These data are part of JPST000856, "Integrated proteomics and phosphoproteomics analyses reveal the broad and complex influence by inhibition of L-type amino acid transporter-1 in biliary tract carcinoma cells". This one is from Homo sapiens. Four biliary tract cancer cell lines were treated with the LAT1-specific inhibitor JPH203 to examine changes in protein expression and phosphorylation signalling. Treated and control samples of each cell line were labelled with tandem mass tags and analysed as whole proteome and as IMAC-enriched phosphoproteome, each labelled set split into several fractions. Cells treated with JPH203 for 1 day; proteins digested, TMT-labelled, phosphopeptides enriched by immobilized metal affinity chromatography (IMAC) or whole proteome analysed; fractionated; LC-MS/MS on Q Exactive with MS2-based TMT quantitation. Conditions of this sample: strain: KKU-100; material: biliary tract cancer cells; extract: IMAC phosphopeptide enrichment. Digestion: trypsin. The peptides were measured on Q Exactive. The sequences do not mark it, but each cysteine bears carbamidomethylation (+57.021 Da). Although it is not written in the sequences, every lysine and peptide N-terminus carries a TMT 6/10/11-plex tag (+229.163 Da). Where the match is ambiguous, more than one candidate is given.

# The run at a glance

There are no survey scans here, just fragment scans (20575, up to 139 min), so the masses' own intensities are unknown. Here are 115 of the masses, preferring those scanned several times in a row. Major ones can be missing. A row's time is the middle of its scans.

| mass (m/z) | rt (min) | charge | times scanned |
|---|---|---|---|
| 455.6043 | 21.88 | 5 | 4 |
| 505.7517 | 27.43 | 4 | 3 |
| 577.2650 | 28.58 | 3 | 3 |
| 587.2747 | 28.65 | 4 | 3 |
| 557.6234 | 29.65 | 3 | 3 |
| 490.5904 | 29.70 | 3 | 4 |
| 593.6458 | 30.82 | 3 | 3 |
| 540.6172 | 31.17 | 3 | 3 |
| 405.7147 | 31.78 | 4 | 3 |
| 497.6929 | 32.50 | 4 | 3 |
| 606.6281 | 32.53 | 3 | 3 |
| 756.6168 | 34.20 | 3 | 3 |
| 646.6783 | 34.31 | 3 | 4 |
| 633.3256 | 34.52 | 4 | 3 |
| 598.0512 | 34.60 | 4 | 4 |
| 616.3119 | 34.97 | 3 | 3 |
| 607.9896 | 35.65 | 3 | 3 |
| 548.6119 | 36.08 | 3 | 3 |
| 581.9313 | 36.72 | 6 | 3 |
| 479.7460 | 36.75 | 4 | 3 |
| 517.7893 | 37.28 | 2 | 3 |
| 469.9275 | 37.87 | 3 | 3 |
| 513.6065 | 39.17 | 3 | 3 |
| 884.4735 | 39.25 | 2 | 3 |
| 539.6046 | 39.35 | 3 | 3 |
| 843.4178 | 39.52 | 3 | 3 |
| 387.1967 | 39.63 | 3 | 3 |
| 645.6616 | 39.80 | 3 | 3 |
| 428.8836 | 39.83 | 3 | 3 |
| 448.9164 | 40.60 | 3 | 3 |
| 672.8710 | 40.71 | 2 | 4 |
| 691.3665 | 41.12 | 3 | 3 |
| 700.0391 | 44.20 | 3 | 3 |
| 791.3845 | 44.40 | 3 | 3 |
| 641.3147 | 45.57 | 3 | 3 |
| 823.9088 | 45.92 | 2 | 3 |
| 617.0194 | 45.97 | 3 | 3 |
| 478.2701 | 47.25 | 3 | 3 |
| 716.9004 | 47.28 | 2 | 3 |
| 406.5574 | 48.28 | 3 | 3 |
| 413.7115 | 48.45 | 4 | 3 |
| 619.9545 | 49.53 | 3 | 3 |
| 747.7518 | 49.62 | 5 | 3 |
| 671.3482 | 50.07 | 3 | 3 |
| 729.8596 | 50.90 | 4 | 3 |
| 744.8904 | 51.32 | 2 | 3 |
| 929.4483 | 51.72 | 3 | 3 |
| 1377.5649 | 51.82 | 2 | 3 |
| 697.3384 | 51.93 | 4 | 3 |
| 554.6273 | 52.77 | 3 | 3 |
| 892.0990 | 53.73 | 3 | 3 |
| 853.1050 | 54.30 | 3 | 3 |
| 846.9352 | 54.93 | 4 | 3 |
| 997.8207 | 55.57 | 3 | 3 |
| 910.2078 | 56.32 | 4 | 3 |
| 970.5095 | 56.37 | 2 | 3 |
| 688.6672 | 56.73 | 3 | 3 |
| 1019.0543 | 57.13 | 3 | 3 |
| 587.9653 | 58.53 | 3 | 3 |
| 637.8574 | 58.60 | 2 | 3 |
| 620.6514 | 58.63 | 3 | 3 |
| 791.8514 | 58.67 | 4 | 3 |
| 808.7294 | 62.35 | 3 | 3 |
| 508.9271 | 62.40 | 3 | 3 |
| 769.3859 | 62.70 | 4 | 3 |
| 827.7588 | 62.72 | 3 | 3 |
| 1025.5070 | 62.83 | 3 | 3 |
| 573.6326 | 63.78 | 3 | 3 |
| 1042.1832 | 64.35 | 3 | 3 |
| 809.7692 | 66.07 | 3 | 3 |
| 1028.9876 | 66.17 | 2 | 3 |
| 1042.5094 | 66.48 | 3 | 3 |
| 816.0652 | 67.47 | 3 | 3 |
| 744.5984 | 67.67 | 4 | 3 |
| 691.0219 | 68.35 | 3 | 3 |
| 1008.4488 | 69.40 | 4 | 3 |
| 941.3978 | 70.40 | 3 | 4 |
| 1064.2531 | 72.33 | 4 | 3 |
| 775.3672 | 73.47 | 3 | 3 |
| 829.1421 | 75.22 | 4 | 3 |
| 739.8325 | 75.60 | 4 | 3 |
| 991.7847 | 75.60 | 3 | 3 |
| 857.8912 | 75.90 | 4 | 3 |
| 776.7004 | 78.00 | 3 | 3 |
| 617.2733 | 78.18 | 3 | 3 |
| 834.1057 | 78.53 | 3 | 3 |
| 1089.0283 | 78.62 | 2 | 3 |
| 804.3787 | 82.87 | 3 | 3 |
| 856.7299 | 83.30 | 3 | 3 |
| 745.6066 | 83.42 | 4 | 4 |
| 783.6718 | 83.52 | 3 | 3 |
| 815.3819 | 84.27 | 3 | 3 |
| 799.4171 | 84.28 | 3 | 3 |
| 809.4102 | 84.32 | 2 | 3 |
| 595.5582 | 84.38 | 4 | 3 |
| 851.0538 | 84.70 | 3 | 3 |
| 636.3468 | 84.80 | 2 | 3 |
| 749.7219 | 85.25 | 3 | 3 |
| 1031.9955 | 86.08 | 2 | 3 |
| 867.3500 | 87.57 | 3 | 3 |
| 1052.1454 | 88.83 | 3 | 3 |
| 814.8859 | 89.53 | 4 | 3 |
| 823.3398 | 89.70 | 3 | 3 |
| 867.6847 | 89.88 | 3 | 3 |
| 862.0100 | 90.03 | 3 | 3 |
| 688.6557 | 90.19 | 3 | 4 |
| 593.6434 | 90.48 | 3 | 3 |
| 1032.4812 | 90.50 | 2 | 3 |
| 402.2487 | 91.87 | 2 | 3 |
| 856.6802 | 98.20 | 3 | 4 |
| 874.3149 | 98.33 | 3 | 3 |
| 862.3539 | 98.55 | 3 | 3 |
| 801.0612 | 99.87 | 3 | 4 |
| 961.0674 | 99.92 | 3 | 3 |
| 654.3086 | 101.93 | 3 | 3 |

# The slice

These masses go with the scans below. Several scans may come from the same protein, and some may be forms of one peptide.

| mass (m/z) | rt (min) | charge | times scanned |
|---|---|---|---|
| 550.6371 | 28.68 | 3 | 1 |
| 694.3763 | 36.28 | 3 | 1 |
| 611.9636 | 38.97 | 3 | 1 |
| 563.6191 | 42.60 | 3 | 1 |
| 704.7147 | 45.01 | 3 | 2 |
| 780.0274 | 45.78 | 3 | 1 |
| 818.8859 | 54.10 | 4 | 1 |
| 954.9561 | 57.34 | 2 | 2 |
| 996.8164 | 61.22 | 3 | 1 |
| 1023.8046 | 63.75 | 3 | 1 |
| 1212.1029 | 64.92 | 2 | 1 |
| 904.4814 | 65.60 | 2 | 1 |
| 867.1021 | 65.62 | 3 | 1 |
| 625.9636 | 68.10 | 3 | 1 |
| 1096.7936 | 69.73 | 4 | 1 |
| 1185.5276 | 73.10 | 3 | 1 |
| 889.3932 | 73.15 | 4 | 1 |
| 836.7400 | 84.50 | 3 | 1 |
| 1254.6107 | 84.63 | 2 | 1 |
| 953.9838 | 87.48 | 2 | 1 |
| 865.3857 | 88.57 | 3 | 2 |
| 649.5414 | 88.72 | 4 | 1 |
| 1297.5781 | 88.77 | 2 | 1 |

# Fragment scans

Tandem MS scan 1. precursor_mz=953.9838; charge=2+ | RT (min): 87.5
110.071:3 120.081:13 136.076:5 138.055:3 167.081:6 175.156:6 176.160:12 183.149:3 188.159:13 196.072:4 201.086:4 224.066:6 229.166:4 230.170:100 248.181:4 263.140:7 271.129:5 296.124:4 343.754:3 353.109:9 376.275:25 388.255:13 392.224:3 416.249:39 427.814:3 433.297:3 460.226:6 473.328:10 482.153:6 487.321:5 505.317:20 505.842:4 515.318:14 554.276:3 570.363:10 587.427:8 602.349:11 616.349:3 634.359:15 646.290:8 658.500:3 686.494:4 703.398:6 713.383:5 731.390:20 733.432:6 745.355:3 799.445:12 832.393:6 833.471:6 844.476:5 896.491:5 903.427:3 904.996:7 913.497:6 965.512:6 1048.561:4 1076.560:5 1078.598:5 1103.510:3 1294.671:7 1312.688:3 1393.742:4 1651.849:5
Best candidate: WVSELS(ph)YVEEK
Confidence in the match: secure
Next best: none
Peak assignments: 136.076 (imm Y), 230.170 (tag ion), 263.140 (int(YV)), 376.275 (y1), 388.255 (a1), 416.249 (b1), 487.321 (a2), 505.317 (y2), 515.318 (b2), 602.349 (b3), 616.349 (y3-18), 634.359 (y3), 703.398 (a4), 713.383 (b4-18), 731.390 (b4), 733.432 (y4), 844.476 (b5), 896.491 (y5), 904.996 (p-98^2), 913.497 (b6-98), 965.512 (y6-98), 1076.560 (b7-98), 1078.598 (y7-98), 1294.671 (y9-98), 1393.742 (y10-98)

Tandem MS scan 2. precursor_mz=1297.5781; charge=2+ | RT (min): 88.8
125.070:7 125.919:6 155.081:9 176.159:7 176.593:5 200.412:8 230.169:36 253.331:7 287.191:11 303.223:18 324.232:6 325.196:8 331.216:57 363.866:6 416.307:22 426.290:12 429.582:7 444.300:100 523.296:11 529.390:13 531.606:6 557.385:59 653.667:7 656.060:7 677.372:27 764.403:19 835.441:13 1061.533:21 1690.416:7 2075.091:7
Best candidate: TLLPWDS(ph)DES(ph)PEASPGPPGPR
Confidence in the match: probable
Next best: none
Peak assignments: 155.081 (int(PG)), 230.169 (tag ion), 303.223 (a1), 331.216 (b1), 416.307 (a2), 426.290 (b2-18), 444.300 (b2), 523.296 (y5), 529.390 (a3), 557.385 (b3), 677.372 (y7), 764.403 (y8), 835.441 (y9), 1061.533 (y11)

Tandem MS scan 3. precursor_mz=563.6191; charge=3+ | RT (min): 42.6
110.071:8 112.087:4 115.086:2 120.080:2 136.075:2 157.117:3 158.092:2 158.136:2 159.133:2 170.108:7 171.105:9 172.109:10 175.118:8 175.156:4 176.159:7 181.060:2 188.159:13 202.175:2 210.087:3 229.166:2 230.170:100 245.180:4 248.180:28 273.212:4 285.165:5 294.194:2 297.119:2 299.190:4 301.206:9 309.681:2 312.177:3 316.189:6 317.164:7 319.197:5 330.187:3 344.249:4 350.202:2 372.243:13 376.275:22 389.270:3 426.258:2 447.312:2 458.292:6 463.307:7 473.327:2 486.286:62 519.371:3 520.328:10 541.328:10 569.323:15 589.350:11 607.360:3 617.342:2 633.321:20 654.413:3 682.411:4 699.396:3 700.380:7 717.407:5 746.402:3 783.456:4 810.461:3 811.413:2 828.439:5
Best candidate: AANM(ox)LQQS(ph)GSK
Confidence in the match: secure
Next best: none
Peak assignments: 230.170 (tag ion), 273.212 (a1), 301.206 (b1), 344.249 (a2), 372.243 (b2), 376.275 (y1), 458.292 (a3), 463.307 (y2), 486.286 (b3), 520.328 (y3), 569.323 (b4-64), 589.350 (y4-98), 633.321 (b4), 682.411 (b5-64), 717.407 (y5-98), 746.402 (b5), 810.461 (b6-64)

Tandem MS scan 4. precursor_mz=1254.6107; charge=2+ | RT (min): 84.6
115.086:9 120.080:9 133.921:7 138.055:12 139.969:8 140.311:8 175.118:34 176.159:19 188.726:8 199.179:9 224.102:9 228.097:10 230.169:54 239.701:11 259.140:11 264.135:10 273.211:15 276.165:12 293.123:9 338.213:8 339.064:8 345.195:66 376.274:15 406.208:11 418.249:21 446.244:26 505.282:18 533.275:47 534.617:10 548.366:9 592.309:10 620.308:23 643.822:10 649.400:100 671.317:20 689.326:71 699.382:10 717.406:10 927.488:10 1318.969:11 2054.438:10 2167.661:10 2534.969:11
Best candidate: DTSSS(ph)PTTGSTVQSVDLIFTR
Confidence in the match: favoured
Next best: DTSSSPTTGSTVQS(ph)VDLIFTR - outside chance
The doubt is over which residue is modified.
Peak assignments, taking the likeliest candidate: 120.080 (imm F), 175.118 (y1), 230.169 (tag ion), 259.140 (y2-17), 276.165 (y2), 345.195 (b1), 406.208 (y3-17), 418.249 (a2), 446.244 (b2), 505.282 (a3), 533.275 (b3), 592.309 (a4), 620.308 (b4), 649.400 (y5), 689.326 (b5-98)

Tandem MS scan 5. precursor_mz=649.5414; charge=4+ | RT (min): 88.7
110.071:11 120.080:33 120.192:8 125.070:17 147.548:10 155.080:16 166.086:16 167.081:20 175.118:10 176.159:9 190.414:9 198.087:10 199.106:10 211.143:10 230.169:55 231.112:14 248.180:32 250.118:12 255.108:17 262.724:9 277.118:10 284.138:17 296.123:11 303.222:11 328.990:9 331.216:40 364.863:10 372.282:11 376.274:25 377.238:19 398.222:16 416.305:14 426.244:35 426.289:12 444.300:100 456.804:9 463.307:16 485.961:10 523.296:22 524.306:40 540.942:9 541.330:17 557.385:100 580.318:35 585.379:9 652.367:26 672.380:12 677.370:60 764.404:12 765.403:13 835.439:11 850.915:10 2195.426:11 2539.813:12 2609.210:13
Best candidate: TLLPWDS(ph)DES(ph)PEASPGPPGPR selected as M+1
Confidence in the match: secure
Next best: none
Peak assignments: 155.080 (int(PG)), 175.118 (y1), 211.143 (int(LP)), 230.169 (tag ion), 284.138 (int(PW)), 303.222 (a1), 331.216 (b1), 416.305 (a2), 426.244 (y4), 426.289 (b2-18), 444.300 (b2), 523.296 (y5), 557.385 (b3), 580.318 (y6), 677.370 (y7), 764.404 (y8), 765.403 (y8 isotope), 835.439 (y9)

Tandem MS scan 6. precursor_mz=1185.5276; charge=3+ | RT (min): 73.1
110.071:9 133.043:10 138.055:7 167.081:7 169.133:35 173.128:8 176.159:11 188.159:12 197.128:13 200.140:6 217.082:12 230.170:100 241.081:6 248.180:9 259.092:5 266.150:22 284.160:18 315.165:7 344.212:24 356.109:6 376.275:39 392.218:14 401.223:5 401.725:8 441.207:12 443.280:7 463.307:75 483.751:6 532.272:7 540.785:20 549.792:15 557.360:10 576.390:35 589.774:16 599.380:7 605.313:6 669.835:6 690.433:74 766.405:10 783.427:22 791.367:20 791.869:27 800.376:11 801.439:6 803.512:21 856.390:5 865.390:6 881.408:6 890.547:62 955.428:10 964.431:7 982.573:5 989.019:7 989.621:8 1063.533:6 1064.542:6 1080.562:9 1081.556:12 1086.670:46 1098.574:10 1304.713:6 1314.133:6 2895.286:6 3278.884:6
Best candidate: NVRS(ph)DISDQEEDEES(ph)EGCPVSINLSK
Confidence in the match: favoured
Next best: NVRS(ph)DIS(ph)DQEEDEESEGCPVSINLSK - outside chance
The doubt is over which residue is modified.
Peak assignments, taking the likeliest candidate: 133.043 (imm C(cam)), 169.133 (int(PV-28)), 197.128 (int(PV)), 230.170 (tag ion), 241.081 (int(EE-18)), 259.092 (int(EE)), 266.150 (int(PVS-18)), 284.160 (int(PVS)), 315.165 (int(SIN)), 344.212 (b1), 376.275 (y1), 392.218 (b5-98^2), 441.207 (b5^2), 443.280 (b2), 463.307 (y2), 549.792 (b8-98^2), 576.390 (y3), 589.774 (b8-18^2), 599.380 (b3), 690.433 (y4), 783.427 (b5-98), 791.869 (y12-17^2), 803.512 (y5), 856.390 (y13-17^2), 881.408 (b5), 890.547 (y6), 989.621 (y7), 1086.670 (y8), 1098.574 (b8-98)

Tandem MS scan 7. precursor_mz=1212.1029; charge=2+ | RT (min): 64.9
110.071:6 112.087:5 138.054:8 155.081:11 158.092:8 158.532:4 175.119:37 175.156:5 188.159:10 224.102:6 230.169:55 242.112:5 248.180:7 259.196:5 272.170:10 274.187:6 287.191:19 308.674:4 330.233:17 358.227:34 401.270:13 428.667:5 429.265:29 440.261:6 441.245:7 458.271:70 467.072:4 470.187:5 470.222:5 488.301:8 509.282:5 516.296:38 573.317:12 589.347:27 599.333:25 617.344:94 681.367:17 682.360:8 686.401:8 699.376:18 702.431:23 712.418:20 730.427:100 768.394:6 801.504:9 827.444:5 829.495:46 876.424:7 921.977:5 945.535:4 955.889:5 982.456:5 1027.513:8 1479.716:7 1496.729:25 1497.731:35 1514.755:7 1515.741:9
Best candidate: GAASTLVPGVSETSAS(ph)PGSPSVR
Confidence in the match: favoured
Next best: GAASTLVPGVSETSASPGS(ph)PSVR - outside chance
The doubt is over which residue is modified.
Peak assignments, taking the likeliest candidate: 112.087 (imm R-17), 155.081 (int(PG)), 158.092 (y1-17), 175.119 (y1), 224.102 (int(PGS-18)), 230.169 (tag ion), 242.112 (int(PGS)), 259.196 (a1), 274.187 (y2), 287.191 (b1), 330.233 (a2), 358.227 (b2), 401.270 (a3), 429.265 (b3), 440.261 (y4-18), 441.245 (y4-17), 458.271 (y4), 470.222 (int(PGVSE)), 488.301 (a4), 516.296 (b4), 589.347 (a5), 599.333 (b5-18), 617.344 (b5), 681.367 (y7-18), 699.376 (y7), 702.431 (a6), 712.418 (b6-18), 730.427 (b6), 768.394 (y8-98), 801.504 (a7), 829.495 (b7), 1027.513 (y11-98), 1496.729 (y16-98), 1497.731 (y16-98 isotope)

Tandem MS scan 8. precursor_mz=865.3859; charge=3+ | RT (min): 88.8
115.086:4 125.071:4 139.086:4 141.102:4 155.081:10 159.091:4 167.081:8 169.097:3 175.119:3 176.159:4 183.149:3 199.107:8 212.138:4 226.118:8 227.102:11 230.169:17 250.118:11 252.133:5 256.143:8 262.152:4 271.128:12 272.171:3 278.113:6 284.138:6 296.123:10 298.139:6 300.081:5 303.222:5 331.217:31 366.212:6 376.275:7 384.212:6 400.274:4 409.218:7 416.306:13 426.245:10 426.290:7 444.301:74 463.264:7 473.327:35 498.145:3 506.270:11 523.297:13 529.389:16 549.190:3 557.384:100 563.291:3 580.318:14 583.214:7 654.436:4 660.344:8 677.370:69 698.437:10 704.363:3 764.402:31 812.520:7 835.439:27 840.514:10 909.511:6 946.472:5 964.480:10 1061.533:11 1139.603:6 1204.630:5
Same neutral mass as scan 2, at another charge and at about the same time. Recurring here: scan 2's b1, b2, b3, y5, y7, y8, y9 and y11.
Best candidate: TLLPWDS(ph)DES(ph)PEASPGPPGPR
Confidence in the match: secure
Next best: none
Peak assignments: 155.081 (int(PG)), 159.091 (imm W), 175.119 (y1), 199.107 (int(PE-28)), 227.102 (int(PE)), 230.169 (tag ion), 252.133 (int(PGP)), 256.143 (int(PW-28)), 262.152 (y5^2), 272.171 (y2), 284.138 (int(PW)), 298.139 (int(PEA)), 303.222 (a1), 331.217 (b1), 409.218 (y4-17), 416.306 (a2), 426.245 (y4), 426.290 (b2-18), 444.301 (b2), 506.270 (y5-17), 523.297 (y5), 529.389 (a3), 557.384 (b3), 563.291 (y6-17), 580.318 (y6), 654.436 (b4), 660.344 (y7-17), 677.370 (y7), 764.402 (y8), 812.520 (a5), 835.439 (y9), 840.514 (b5), 946.472 (y10-18), 964.480 (y10), 1061.533 (y11)

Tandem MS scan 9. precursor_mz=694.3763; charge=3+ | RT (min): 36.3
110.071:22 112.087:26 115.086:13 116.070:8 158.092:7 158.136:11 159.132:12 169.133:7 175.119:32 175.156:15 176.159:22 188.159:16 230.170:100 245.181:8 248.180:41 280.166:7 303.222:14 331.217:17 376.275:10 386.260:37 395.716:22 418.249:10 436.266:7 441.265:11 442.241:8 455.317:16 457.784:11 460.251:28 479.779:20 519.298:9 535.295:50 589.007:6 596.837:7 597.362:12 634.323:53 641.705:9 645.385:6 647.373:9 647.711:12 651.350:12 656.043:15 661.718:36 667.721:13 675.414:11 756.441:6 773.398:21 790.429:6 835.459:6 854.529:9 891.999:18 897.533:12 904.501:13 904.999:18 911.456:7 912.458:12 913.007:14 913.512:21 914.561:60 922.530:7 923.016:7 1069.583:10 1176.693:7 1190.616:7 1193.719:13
Best candidate: TSTDRPVT(ph)PKPTSR
Confidence in the match: secure
Next best: none
Peak assignments: 112.087 (imm R-17), 158.092 (y1-17), 175.119 (y1), 230.170 (tag ion), 303.222 (a1), 331.217 (b1), 395.716 (b5^2), 418.249 (b2), 442.241 (y4-18), 455.317 (int(PK)), 457.784 (y6^2), 460.251 (y4), 519.298 (b3), 535.295 (b8-98^2), 597.362 (y9-98^2), 634.323 (b4), 661.718 (p-98^3), 675.414 (y10-98^2), 773.398 (b5-17), 790.429 (b5), 897.533 (y6-17), 914.561 (y6), 1069.583 (b8-98), 1193.719 (y9-98)

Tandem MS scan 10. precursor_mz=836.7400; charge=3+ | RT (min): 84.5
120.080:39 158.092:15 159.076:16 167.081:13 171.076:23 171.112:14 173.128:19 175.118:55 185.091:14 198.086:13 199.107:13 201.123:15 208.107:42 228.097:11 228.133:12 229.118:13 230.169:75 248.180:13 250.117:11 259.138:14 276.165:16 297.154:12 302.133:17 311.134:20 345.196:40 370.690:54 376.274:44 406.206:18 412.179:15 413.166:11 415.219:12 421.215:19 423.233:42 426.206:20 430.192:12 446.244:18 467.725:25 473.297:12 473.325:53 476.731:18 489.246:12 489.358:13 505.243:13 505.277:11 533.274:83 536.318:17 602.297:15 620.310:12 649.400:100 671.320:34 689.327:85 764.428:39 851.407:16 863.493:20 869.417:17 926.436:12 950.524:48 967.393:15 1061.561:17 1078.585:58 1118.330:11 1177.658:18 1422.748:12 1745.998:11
Best candidate: DTSSS(ph)PTTGSTVQSVDLIFTR
Confidence in the match: probable
Next best: none
Peak assignments: 120.080 (imm F), 158.092 (y1-17), 159.076 (int(TG)), 171.112 (int(PT-28)), 173.128 (int(TV-28)), 175.118 (y1), 199.107 (int(PT)), 201.123 (int(TV)), 228.133 (int(VQ)), 229.118 (int(DL)), 230.169 (tag ion), 259.138 (y2-17), 276.165 (y2), 302.133 (int(SVD)), 345.196 (b1), 406.206 (y3-17), 415.219 (int(SVDL)), 423.233 (y3), 430.192 (int(QSVD)), 446.244 (b2), 505.277 (a3), 533.274 (b3), 536.318 (y4), 602.297 (b4-18), 620.310 (b4), 649.400 (y5), 689.327 (b5-98), 764.428 (y6), 863.493 (y7), 950.524 (y8), 967.393 (b7-18), 1061.561 (y9-17), 1078.585 (y9), 1177.658 (y10), 1422.748 (y13)

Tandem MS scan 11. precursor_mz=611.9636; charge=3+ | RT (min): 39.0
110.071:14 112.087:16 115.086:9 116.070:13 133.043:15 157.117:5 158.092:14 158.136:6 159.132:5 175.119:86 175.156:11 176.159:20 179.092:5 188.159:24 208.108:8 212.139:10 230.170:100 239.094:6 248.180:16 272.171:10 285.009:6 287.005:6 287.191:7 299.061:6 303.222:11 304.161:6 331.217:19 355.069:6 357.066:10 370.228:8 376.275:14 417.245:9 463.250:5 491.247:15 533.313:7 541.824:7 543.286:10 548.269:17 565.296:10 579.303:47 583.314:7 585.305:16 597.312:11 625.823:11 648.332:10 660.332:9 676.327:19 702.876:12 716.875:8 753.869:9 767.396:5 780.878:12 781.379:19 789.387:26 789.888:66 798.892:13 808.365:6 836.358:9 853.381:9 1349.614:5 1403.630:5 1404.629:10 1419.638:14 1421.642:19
Best candidate: TCGQCKGS(ph)LER
Confidence in the match: secure
Next best: none
Peak assignments: 112.087 (imm R-17), 133.043 (imm C(cam)), 158.092 (y1-17), 175.119 (y1), 230.170 (tag ion), 303.222 (a1), 304.161 (y2), 331.217 (b1), 417.245 (y3), 463.250 (a2), 491.247 (b2), 543.286 (y5-98), 548.269 (b3), 579.303 (p-98^3), 597.312 (b6^2), 625.823 (b7^2), 648.332 (a4), 660.332 (b8-98^2), 676.327 (b4), 716.875 (b9-98^2), 808.365 (a5), 836.358 (b5)

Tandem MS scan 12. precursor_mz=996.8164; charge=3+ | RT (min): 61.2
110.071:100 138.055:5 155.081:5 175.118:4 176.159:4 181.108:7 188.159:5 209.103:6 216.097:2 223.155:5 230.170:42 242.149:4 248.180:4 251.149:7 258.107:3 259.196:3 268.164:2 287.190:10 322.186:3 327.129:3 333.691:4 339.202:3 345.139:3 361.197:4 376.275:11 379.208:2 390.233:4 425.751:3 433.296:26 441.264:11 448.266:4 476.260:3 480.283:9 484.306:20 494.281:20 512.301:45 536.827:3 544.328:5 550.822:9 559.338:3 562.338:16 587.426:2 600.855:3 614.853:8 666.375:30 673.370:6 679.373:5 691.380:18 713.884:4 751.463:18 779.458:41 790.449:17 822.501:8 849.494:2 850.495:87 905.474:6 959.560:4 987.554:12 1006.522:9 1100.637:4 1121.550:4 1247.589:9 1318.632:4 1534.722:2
Best candidate: GPGAPGLAHLQESQAGS(ph)DTDVEEGK
Confidence in the match: favoured
Next best: GPGAPGLAHLQES(ph)QAGSDTDVEEGK - outside chance
The doubt is over which residue is modified.
Peak assignments, taking the likeliest candidate: 110.071 (imm H), 155.081 (int(PG)), 181.108 (int(AH-28)), 209.103 (int(AH)), 216.097 (int(SQ)), 223.155 (int(HL-28)), 230.170 (tag ion), 242.149 (int(LQ)), 251.149 (int(HL)), 258.107 (int(QE)), 259.196 (a1), 268.164 (int(PGL)), 287.190 (b1), 322.186 (int(LAH)), 327.129 (int(QES-18)), 339.202 (int(APGL)), 345.139 (int(QES)), 376.275 (y1), 379.208 (int(HLQ)), 433.296 (y2), 441.264 (b3), 476.260 (int(PGLAH)), 484.306 (a4), 494.281 (b9^2), 512.301 (b4), 544.328 (y3-18), 550.822 (b10^2), 562.338 (y3), 614.853 (b11^2), 666.375 (b6), 673.370 (y4-18), 679.373 (b12^2), 691.380 (y4), 713.884 (b13-18^2), 751.463 (a7), 779.458 (b7), 790.449 (y5), 822.501 (a8), 850.495 (b8), 905.474 (y6), 959.560 (a9), 987.554 (b9), 1006.522 (y7), 1100.637 (b10), 1121.550 (y8), 1247.589 (y10-98), 1318.632 (y11-98)

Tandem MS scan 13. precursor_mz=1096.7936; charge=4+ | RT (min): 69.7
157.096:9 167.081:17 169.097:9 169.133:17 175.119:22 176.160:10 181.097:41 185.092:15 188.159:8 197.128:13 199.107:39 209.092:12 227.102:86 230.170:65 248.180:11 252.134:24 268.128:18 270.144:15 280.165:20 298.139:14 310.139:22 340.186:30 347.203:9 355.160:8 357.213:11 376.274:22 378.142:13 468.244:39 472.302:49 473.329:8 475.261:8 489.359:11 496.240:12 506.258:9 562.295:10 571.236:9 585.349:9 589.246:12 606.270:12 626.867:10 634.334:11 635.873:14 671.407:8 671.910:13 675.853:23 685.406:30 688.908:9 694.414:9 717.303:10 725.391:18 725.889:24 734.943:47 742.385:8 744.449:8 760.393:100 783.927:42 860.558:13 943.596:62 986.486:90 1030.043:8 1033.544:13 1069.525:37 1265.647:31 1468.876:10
Best candidate: SSVKT(ph)PETVVPTAPELQPSTSTDQPVT(ph)PEPTSQATR selected as M+2
Confidence in the match: probable
Next best: none
Peak assignments: 157.096 (int(PS-28)), 167.081 (int(PS-18)), 169.097 (int(AP)), 169.133 (int(VP-28)), 175.119 (y1), 181.097 (int(PT-18)), 185.092 (int(PS)), 197.128 (int(VP)), 199.107 (int(PT)), 209.092 (int(PE-18)), 227.102 (int(PE)), 230.170 (tag ion), 252.134 (int(PTA-18)), 270.144 (int(PTA)), 298.139 (int(APE)), 340.186 (int(PEL)), 347.203 (y3), 378.142 (int(PVT(ph))), 468.244 (int(PELQ)), 472.302 (b5-98^2), 475.261 (y4), 496.240 (int(PTAPE)), 562.295 (y5), 585.349 (b7-98^2), 589.246 (int(PSTSTD)), 634.334 (b7^2), 635.873 (b8-98^2), 675.853 (b8-18^2), 685.406 (b9-98^2), 725.391 (b9-18^2), 725.889 (b9-18^2 isotope), 734.943 (b10-98^2), 742.385 (y7-18), 760.393 (y7), 783.927 (b10^2), 860.558 (b4), 943.596 (b5-98), 986.486 (y9), 1069.525 (y10-98), 1265.647 (y12-98), 1468.876 (b10-98)

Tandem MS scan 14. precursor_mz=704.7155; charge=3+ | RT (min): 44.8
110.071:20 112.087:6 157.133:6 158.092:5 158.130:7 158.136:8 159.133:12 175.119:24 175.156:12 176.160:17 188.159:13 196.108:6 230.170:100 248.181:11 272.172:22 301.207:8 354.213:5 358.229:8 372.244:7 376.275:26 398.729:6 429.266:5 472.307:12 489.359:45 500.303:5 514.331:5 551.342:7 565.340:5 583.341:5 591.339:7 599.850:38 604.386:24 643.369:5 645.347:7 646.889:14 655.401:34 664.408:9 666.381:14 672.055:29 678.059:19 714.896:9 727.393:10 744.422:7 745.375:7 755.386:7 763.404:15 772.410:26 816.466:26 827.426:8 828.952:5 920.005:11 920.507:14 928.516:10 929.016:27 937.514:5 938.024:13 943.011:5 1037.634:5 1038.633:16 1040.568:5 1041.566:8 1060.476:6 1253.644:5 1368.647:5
Best candidate: QREEKS(ph)PDDLK
Confidence in the match: secure
Next best: none
Peak assignments: 112.087 (imm R-17), 230.170 (tag ion), 358.229 (b1), 376.275 (y1), 489.359 (y2), 514.331 (b2), 565.340 (b5^2), 599.850 (b6-98^2), 604.386 (y3), 643.369 (b3), 672.055 (p-98^3), 744.422 (a4), 755.386 (b4-17), 763.404 (b9-98^2), 772.410 (b4), 816.466 (y5)

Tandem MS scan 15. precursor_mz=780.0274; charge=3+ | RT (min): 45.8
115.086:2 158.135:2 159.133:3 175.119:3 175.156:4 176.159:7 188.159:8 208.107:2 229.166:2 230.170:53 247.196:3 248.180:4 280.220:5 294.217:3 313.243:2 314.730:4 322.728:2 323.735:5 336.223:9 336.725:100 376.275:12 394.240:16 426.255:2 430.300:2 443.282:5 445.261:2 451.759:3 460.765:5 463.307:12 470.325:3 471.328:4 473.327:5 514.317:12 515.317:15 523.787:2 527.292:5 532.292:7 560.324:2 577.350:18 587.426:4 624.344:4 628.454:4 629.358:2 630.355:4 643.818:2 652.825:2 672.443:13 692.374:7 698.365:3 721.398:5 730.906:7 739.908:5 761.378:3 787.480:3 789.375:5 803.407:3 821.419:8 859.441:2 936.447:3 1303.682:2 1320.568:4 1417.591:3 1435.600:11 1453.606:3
Best candidate: AGSSPCLGSSSAASS(ph)PPPPASR selected as M+1
Confidence in the match: uncertain
Next best: AGSSPCLGSSSAAS(ph)SPPPPASR selected as M+1 - outside chance; AGSSPCLGSSS(ph)AASSPPPPASR selected as M+1 - outside chance; AGSSPCLGSS(ph)SAASSPPPPASR selected as M+1 - outside chance
The doubt is over which residue is modified.
Peak assignments, taking the likeliest candidate: 175.119 (y1), 230.170 (tag ion), 445.261 (b3), 527.292 (y5), 532.292 (b4), 624.344 (y6), 721.398 (y7), 761.378 (a6), 789.375 (b6)

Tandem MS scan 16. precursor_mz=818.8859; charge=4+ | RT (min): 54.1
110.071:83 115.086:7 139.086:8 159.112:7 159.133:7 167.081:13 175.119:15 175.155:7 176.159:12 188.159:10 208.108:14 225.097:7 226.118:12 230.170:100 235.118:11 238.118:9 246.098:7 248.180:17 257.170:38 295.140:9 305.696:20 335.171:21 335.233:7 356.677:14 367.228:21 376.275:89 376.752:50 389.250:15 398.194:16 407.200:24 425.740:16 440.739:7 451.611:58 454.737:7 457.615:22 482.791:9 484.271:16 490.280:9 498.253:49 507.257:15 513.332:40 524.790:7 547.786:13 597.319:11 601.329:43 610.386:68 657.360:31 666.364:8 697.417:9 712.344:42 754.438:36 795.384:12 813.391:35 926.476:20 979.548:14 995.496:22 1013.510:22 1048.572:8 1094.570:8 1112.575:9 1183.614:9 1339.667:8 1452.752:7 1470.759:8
Best candidate: HTEDTISVASSLHSS(ph)PPAS(ph)PQGSPHK
Confidence in the match: favoured
Next best: HTEDTISVASSLHS(ph)SPPAS(ph)PQGSPHK - outside chance
The doubt is over which residue is modified.
Peak assignments, taking the likeliest candidate: 110.071 (imm H), 225.097 (int(HS)), 226.118 (int(PQ)), 230.170 (tag ion), 235.118 (int(PH)), 257.170 (y2^2), 305.696 (y3^2), 356.677 (b4^2), 367.228 (b1), 376.275 (y1), 398.194 (b5-18^2), 407.200 (b5^2), 454.737 (b6-18^2), 490.280 (y7^2), 498.253 (b7-18^2), 507.257 (b7^2), 513.332 (y2), 524.790 (y8-98^2), 547.786 (b8-18^2), 597.319 (b3), 610.386 (y3), 657.360 (y11-98^2), 697.417 (y4), 712.344 (b4), 754.438 (y5), 795.384 (b5-18), 813.391 (b5), 926.476 (b6), 979.548 (y7), 995.496 (b7-18), 1013.510 (b7), 1048.572 (y8-98), 1094.570 (b8-18), 1112.575 (b8), 1183.614 (b9), 1339.667 (b11-18), 1452.752 (b12-18), 1470.759 (b12)

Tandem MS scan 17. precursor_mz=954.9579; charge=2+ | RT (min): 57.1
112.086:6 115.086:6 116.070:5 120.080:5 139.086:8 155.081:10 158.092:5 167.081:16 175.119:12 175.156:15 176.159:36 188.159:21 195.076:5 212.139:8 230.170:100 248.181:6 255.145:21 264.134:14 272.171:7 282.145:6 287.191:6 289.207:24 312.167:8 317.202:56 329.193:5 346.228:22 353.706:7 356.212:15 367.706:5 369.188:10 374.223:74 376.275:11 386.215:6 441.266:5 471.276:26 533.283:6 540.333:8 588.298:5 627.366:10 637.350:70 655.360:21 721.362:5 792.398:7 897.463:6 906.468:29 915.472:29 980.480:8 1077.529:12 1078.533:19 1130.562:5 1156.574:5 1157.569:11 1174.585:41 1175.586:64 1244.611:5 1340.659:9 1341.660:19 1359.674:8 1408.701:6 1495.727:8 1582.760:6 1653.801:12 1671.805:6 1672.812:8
Best candidate: SGPPS(ph)PPSTATSFGGPR
Confidence in the match: secure
Next best: none
Peak assignments: 112.086 (imm R-17), 120.080 (imm F), 155.081 (int(GP)), 158.092 (y1-17), 175.119 (y1), 230.170 (tag ion), 255.145 (y2-17), 264.134 (int(PPS-18)), 272.171 (y2), 282.145 (int(PPS)), 289.207 (a1), 312.167 (y3-17), 317.202 (b1), 329.193 (y3), 346.228 (a2), 356.212 (b2-18), 369.188 (y4-17), 374.223 (b2), 386.215 (y4), 471.276 (b3), 533.283 (y5), 637.350 (b5-98), 721.362 (y7), 792.398 (y8), 980.480 (y10), 1077.529 (y11), 1156.574 (y12-18), 1174.585 (y12), 1340.659 (y14-98)

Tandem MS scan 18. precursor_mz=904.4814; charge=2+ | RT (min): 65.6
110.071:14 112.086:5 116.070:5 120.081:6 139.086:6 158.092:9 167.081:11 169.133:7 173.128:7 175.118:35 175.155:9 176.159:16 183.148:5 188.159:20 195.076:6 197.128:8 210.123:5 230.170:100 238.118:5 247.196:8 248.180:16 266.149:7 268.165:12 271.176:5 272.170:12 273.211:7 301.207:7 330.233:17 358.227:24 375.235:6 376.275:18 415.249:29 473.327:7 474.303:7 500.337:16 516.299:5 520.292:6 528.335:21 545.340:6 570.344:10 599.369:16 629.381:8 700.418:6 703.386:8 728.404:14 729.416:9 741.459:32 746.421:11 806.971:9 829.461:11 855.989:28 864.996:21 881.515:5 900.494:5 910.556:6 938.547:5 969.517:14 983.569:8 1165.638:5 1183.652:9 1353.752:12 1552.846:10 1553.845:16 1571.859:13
Best candidate: QGLAETAS(ph)PVAVSLR
Confidence in the match: secure
Next best: none
Peak assignments: 112.086 (imm R-17), 158.092 (y1-17), 175.118 (y1), 230.170 (tag ion), 268.165 (int(PVA)), 271.176 (y2-17), 330.233 (a1), 358.227 (b1), 375.235 (y3), 415.249 (b2), 474.303 (y4), 500.337 (a3), 528.335 (b3), 545.340 (y5), 599.369 (b4), 700.418 (a5), 728.404 (b5), 741.459 (y7), 829.461 (b6), 881.515 (y9-98), 900.494 (b7), 969.517 (b8-98), 1165.638 (b10-98)

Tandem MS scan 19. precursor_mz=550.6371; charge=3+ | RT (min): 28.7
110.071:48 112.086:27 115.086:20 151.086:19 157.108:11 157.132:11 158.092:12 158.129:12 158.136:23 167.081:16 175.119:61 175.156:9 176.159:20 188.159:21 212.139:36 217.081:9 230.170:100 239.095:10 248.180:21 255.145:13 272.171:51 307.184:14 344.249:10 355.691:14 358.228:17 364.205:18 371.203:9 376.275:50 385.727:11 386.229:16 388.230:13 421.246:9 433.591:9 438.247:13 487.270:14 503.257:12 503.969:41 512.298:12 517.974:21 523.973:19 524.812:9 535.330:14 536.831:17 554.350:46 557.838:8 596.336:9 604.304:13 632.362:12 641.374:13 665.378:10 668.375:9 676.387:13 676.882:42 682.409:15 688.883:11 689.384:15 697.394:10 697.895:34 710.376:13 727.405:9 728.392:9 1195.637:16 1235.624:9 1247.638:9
Best candidate: no peptide assigned

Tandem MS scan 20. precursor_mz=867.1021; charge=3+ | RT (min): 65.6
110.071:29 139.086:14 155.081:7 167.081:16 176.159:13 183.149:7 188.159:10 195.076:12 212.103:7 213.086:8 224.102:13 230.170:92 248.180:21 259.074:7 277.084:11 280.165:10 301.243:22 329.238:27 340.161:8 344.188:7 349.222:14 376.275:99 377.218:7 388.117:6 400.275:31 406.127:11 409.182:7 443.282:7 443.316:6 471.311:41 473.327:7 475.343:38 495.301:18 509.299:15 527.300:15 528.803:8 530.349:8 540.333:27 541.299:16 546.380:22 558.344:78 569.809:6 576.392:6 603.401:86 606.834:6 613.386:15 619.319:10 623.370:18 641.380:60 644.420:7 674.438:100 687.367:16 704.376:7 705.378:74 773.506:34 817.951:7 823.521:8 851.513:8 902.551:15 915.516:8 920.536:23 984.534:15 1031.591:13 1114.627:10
Best candidate: VAASM(ox)PLS(ph)PGGQM(ox)EEVAGAVK
Confidence in the match: secure
Next best: none
Peak assignments: 155.081 (int(PG)), 212.103 (int(PGG)), 230.170 (tag ion), 259.074 (int(M(ox)E-18)), 277.084 (int(M(ox)E)), 301.243 (a1), 329.238 (b1), 340.161 (int(PGGQ)), 376.275 (y1), 388.117 (int(M(ox)EE-18)), 400.275 (b2), 406.127 (int(M(ox)EE)), 443.316 (a3), 471.311 (b3), 475.343 (y2), 530.349 (a4), 540.333 (b4-18), 546.380 (y3), 558.344 (b4), 603.401 (y4), 641.380 (b5-64), 674.438 (y5), 687.367 (b5-18), 705.378 (b5), 773.506 (y6), 851.513 (b7-64), 902.551 (y7), 915.516 (b7), 984.534 (b8-98), 1031.591 (y8), 1114.627 (y9-64)

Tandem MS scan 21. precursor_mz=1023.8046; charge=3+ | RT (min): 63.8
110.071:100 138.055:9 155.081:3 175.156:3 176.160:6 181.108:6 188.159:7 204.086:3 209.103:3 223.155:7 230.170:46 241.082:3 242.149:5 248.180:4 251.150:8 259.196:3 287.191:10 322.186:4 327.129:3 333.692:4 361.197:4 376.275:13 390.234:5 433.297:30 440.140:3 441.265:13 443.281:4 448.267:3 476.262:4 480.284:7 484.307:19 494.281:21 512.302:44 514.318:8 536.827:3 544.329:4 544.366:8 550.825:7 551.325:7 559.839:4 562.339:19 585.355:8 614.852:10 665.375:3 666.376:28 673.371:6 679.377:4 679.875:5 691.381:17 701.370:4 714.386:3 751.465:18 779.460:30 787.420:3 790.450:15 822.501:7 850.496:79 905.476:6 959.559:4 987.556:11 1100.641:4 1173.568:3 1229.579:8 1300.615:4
Best candidate: GPGAPGLAHLQES(ph)QAGS(ph)DTDVEEGK selected as M+1
Confidence in the match: uncertain
Next best: GPGAPGLAHLQESQAGS(ph)DT(ph)DVEEGK selected as M+1 - outside chance; GPGAPGLAHLQES(ph)QAGSDT(ph)DVEEGK selected as M+1 - outside chance
The doubt is over which residue is modified.
Peak assignments, taking the likeliest candidate: 110.071 (imm H), 155.081 (int(PG)), 181.108 (int(AH-28)), 209.103 (int(AH)), 223.155 (int(HL-28)), 230.170 (tag ion), 242.149 (int(LQ)), 251.150 (int(HL)), 259.196 (a1), 287.191 (b1), 322.186 (int(LAH)), 376.275 (y1), 433.297 (y2), 441.265 (b3), 476.262 (int(PGLAH)), 484.307 (a4), 494.281 (b9^2), 512.302 (b4), 544.329 (y3-18), 550.825 (b10^2), 551.325 (b10^2 isotope), 562.339 (y3), 614.852 (b11^2), 666.376 (b6), 673.371 (y4-18), 679.377 (b12^2), 679.875 (b12^2 isotope), 691.381 (y4), 751.465 (a7), 779.460 (b7), 790.450 (y5), 822.501 (a8), 850.496 (b8), 905.476 (y6), 959.559 (a9), 987.556 (b9), 1100.641 (b10)

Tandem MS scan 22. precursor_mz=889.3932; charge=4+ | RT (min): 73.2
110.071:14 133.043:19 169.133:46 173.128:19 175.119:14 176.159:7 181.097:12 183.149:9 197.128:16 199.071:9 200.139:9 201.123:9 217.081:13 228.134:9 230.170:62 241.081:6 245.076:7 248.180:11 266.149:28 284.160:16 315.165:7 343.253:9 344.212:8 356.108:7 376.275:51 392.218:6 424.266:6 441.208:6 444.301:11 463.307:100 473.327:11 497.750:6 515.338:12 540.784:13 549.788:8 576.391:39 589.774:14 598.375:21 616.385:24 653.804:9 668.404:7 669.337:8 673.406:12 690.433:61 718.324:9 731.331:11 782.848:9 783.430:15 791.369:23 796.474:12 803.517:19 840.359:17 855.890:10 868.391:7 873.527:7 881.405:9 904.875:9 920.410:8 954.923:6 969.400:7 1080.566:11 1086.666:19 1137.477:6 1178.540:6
Best candidate: NVRS(ph)DIS(ph)DQEEDEESEGCPVSINLSK
Confidence in the match: secure
Next best: none
Peak assignments: 133.043 (imm C(cam)), 169.133 (int(PV-28)), 173.128 (int(SI-28)), 197.128 (int(PV)), 199.071 (int(ES-18)), 200.139 (int(IN-28)), 201.123 (int(SI)), 217.081 (int(ES)), 228.134 (int(IN)), 230.170 (tag ion), 245.076 (int(ED)), 266.149 (int(PVS-18)), 284.160 (int(PVS)), 315.165 (int(SIN)), 344.212 (b1), 376.275 (y1), 392.218 (b5-98^2), 441.208 (b5^2), 463.307 (y2), 497.750 (b6^2), 576.391 (y3), 589.774 (b8-98^2), 653.804 (b9-98^2), 668.404 (b4-98), 673.406 (y4-17), 690.433 (y4), 718.324 (b10-98^2), 782.848 (b11-98^2), 783.430 (b5-98), 803.517 (y5), 840.359 (b12-98^2), 873.527 (y6-17), 881.405 (b5), 904.875 (b13-98^2), 969.400 (b14-98^2), 1086.666 (y8), 1178.540 (b8-98)

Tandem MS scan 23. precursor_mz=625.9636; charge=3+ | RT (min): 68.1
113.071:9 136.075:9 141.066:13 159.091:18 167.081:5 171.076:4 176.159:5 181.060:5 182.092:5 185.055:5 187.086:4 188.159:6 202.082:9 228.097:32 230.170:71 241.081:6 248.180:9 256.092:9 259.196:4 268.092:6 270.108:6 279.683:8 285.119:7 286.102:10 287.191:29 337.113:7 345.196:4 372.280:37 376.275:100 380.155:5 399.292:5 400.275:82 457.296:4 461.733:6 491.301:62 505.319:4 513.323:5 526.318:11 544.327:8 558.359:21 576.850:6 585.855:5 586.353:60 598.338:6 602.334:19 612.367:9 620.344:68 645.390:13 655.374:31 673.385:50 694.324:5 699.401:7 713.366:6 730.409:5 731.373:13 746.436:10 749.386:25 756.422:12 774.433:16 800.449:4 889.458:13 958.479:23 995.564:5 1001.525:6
Best candidate: GLWSTDS(ph)AEEDK
Confidence in the match: secure
Next best: none
Peak assignments: 159.091 (imm W), 230.170 (tag ion), 259.196 (a1), 287.191 (b1), 372.280 (a2), 376.275 (y1), 400.275 (b2), 491.301 (y2), 558.359 (a3), 586.353 (b3), 602.334 (y3-18), 620.344 (y3), 645.390 (a4), 655.374 (b4-18), 673.385 (b4), 731.373 (y4-18), 746.436 (a5), 749.386 (y4), 756.422 (b5-18), 774.433 (b5), 889.458 (b6), 958.479 (b7-98)

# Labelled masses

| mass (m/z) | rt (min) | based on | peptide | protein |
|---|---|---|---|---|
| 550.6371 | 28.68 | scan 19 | unknown | - |
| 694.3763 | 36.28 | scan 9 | TSTDRPVT(ph)PKPTSR | MDC1 |
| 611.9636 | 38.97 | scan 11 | TCGQCKGS(ph)LER | RAPGEF6 |
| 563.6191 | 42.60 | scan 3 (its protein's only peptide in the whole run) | AANM(ox)LQQS(ph)GSK | RECQL (rests on one peptide) |
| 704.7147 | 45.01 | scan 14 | QREEKS(ph)PDDLK | MPHOSPH8 |
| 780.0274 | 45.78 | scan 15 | AGSSPCLGSSSAASS(ph)PPPPASR selected as M+1 (site uncertain) | SRCAP |
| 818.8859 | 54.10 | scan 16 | HTEDTISVASSLHSS(ph)PPAS(ph)PQGSPHK (site uncertain) | RAPGEF6 |
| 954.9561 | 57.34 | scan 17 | SGPPS(ph)PPSTATSFGGPR | SRCAP |
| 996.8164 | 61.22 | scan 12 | GPGAPGLAHLQESQAGS(ph)DTDVEEGK (site uncertain) | MDC1 |
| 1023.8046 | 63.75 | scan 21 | GPGAPGLAHLQES(ph)QAGS(ph)DTDVEEGK selected as M+1 (site uncertain) | MDC1 |
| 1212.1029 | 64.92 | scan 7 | GAASTLVPGVSETSAS(ph)PGSPSVR (site uncertain) | SRCAP |
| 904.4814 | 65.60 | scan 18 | QGLAETAS(ph)PVAVSLR | PCM1 |
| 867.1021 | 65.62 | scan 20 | VAASM(ox)PLS(ph)PGGQM(ox)EEVAGAVK | KMT2B |
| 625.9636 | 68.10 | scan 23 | GLWSTDS(ph)AEEDK | MPHOSPH8 |
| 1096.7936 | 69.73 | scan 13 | SSVKT(ph)PETVVPTAPELQPSTSTDQPVT(ph)PEPTSQATR selected as M+2 | MDC1 |
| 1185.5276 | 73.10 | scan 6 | NVRS(ph)DISDQEEDEES(ph)EGCPVSINLSK (site uncertain) | PCM1 |
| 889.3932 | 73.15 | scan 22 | NVRS(ph)DIS(ph)DQEEDEESEGCPVSINLSK | PCM1 |
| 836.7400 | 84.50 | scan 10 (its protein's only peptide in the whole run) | DTSSS(ph)PTTGSTVQSVDLIFTR | RWDD2B (rests on one peptide) |
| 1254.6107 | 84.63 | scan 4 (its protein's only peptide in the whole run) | DTSSS(ph)PTTGSTVQSVDLIFTR (uncertain) | RWDD2B, if the peptide is right (rests on one peptide) |
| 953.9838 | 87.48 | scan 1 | WVSELS(ph)YVEEK | PCM1 |
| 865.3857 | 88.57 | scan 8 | TLLPWDS(ph)DES(ph)PEASPGPPGPR | KMT2B |
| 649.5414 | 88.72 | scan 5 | TLLPWDS(ph)DES(ph)PEASPGPPGPR selected as M+1 | KMT2B |
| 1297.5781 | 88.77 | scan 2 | TLLPWDS(ph)DES(ph)PEASPGPPGPR | KMT2B |

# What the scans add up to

- Scans 1, 6, 18 and 22: 3 peptides of Pericentriolar material 1 protein (PCM1, Q15154). These scans cover residues 854-868, 986-996 and 1762-1787 of its 2024 residues.
- Scans 2, 5, 8 and 20: 2 peptides of Histone-lysine N-methyltransferase 2B (KMT2B, Q9UMN6). These scans cover residues 814-834 and 1026-1046 of its 2715 residues.
- Scans 7, 15 and 17: 3 peptides of Helicase SRCAP (SRCAP, Q6ZRS2). These scans cover residues 260-281, 1855-1871 and 2772-2794 of its 3230 residues.
- Scans 9, 12, 13 and 21: 3 peptides of Mediator of DNA damage checkpoint protein 1 (MDC1, Q14676). These scans cover residues 360-384, 1295-1308 and 1440-1475 of its 2089 residues.
- Scans 11 and 16: 2 peptides of Rap guanine nucleotide exchange factor 6 (RAPGEF6, Q8TEU7). These scans cover residues 1223-1248 and 1420-1430 of its 1601 residues.
- Scans 14 and 23: 2 peptides of M-phase phosphoprotein 8 (MPHOSPH8, Q99549). These scans cover residues 159-169 and 397-408 of its 860 residues.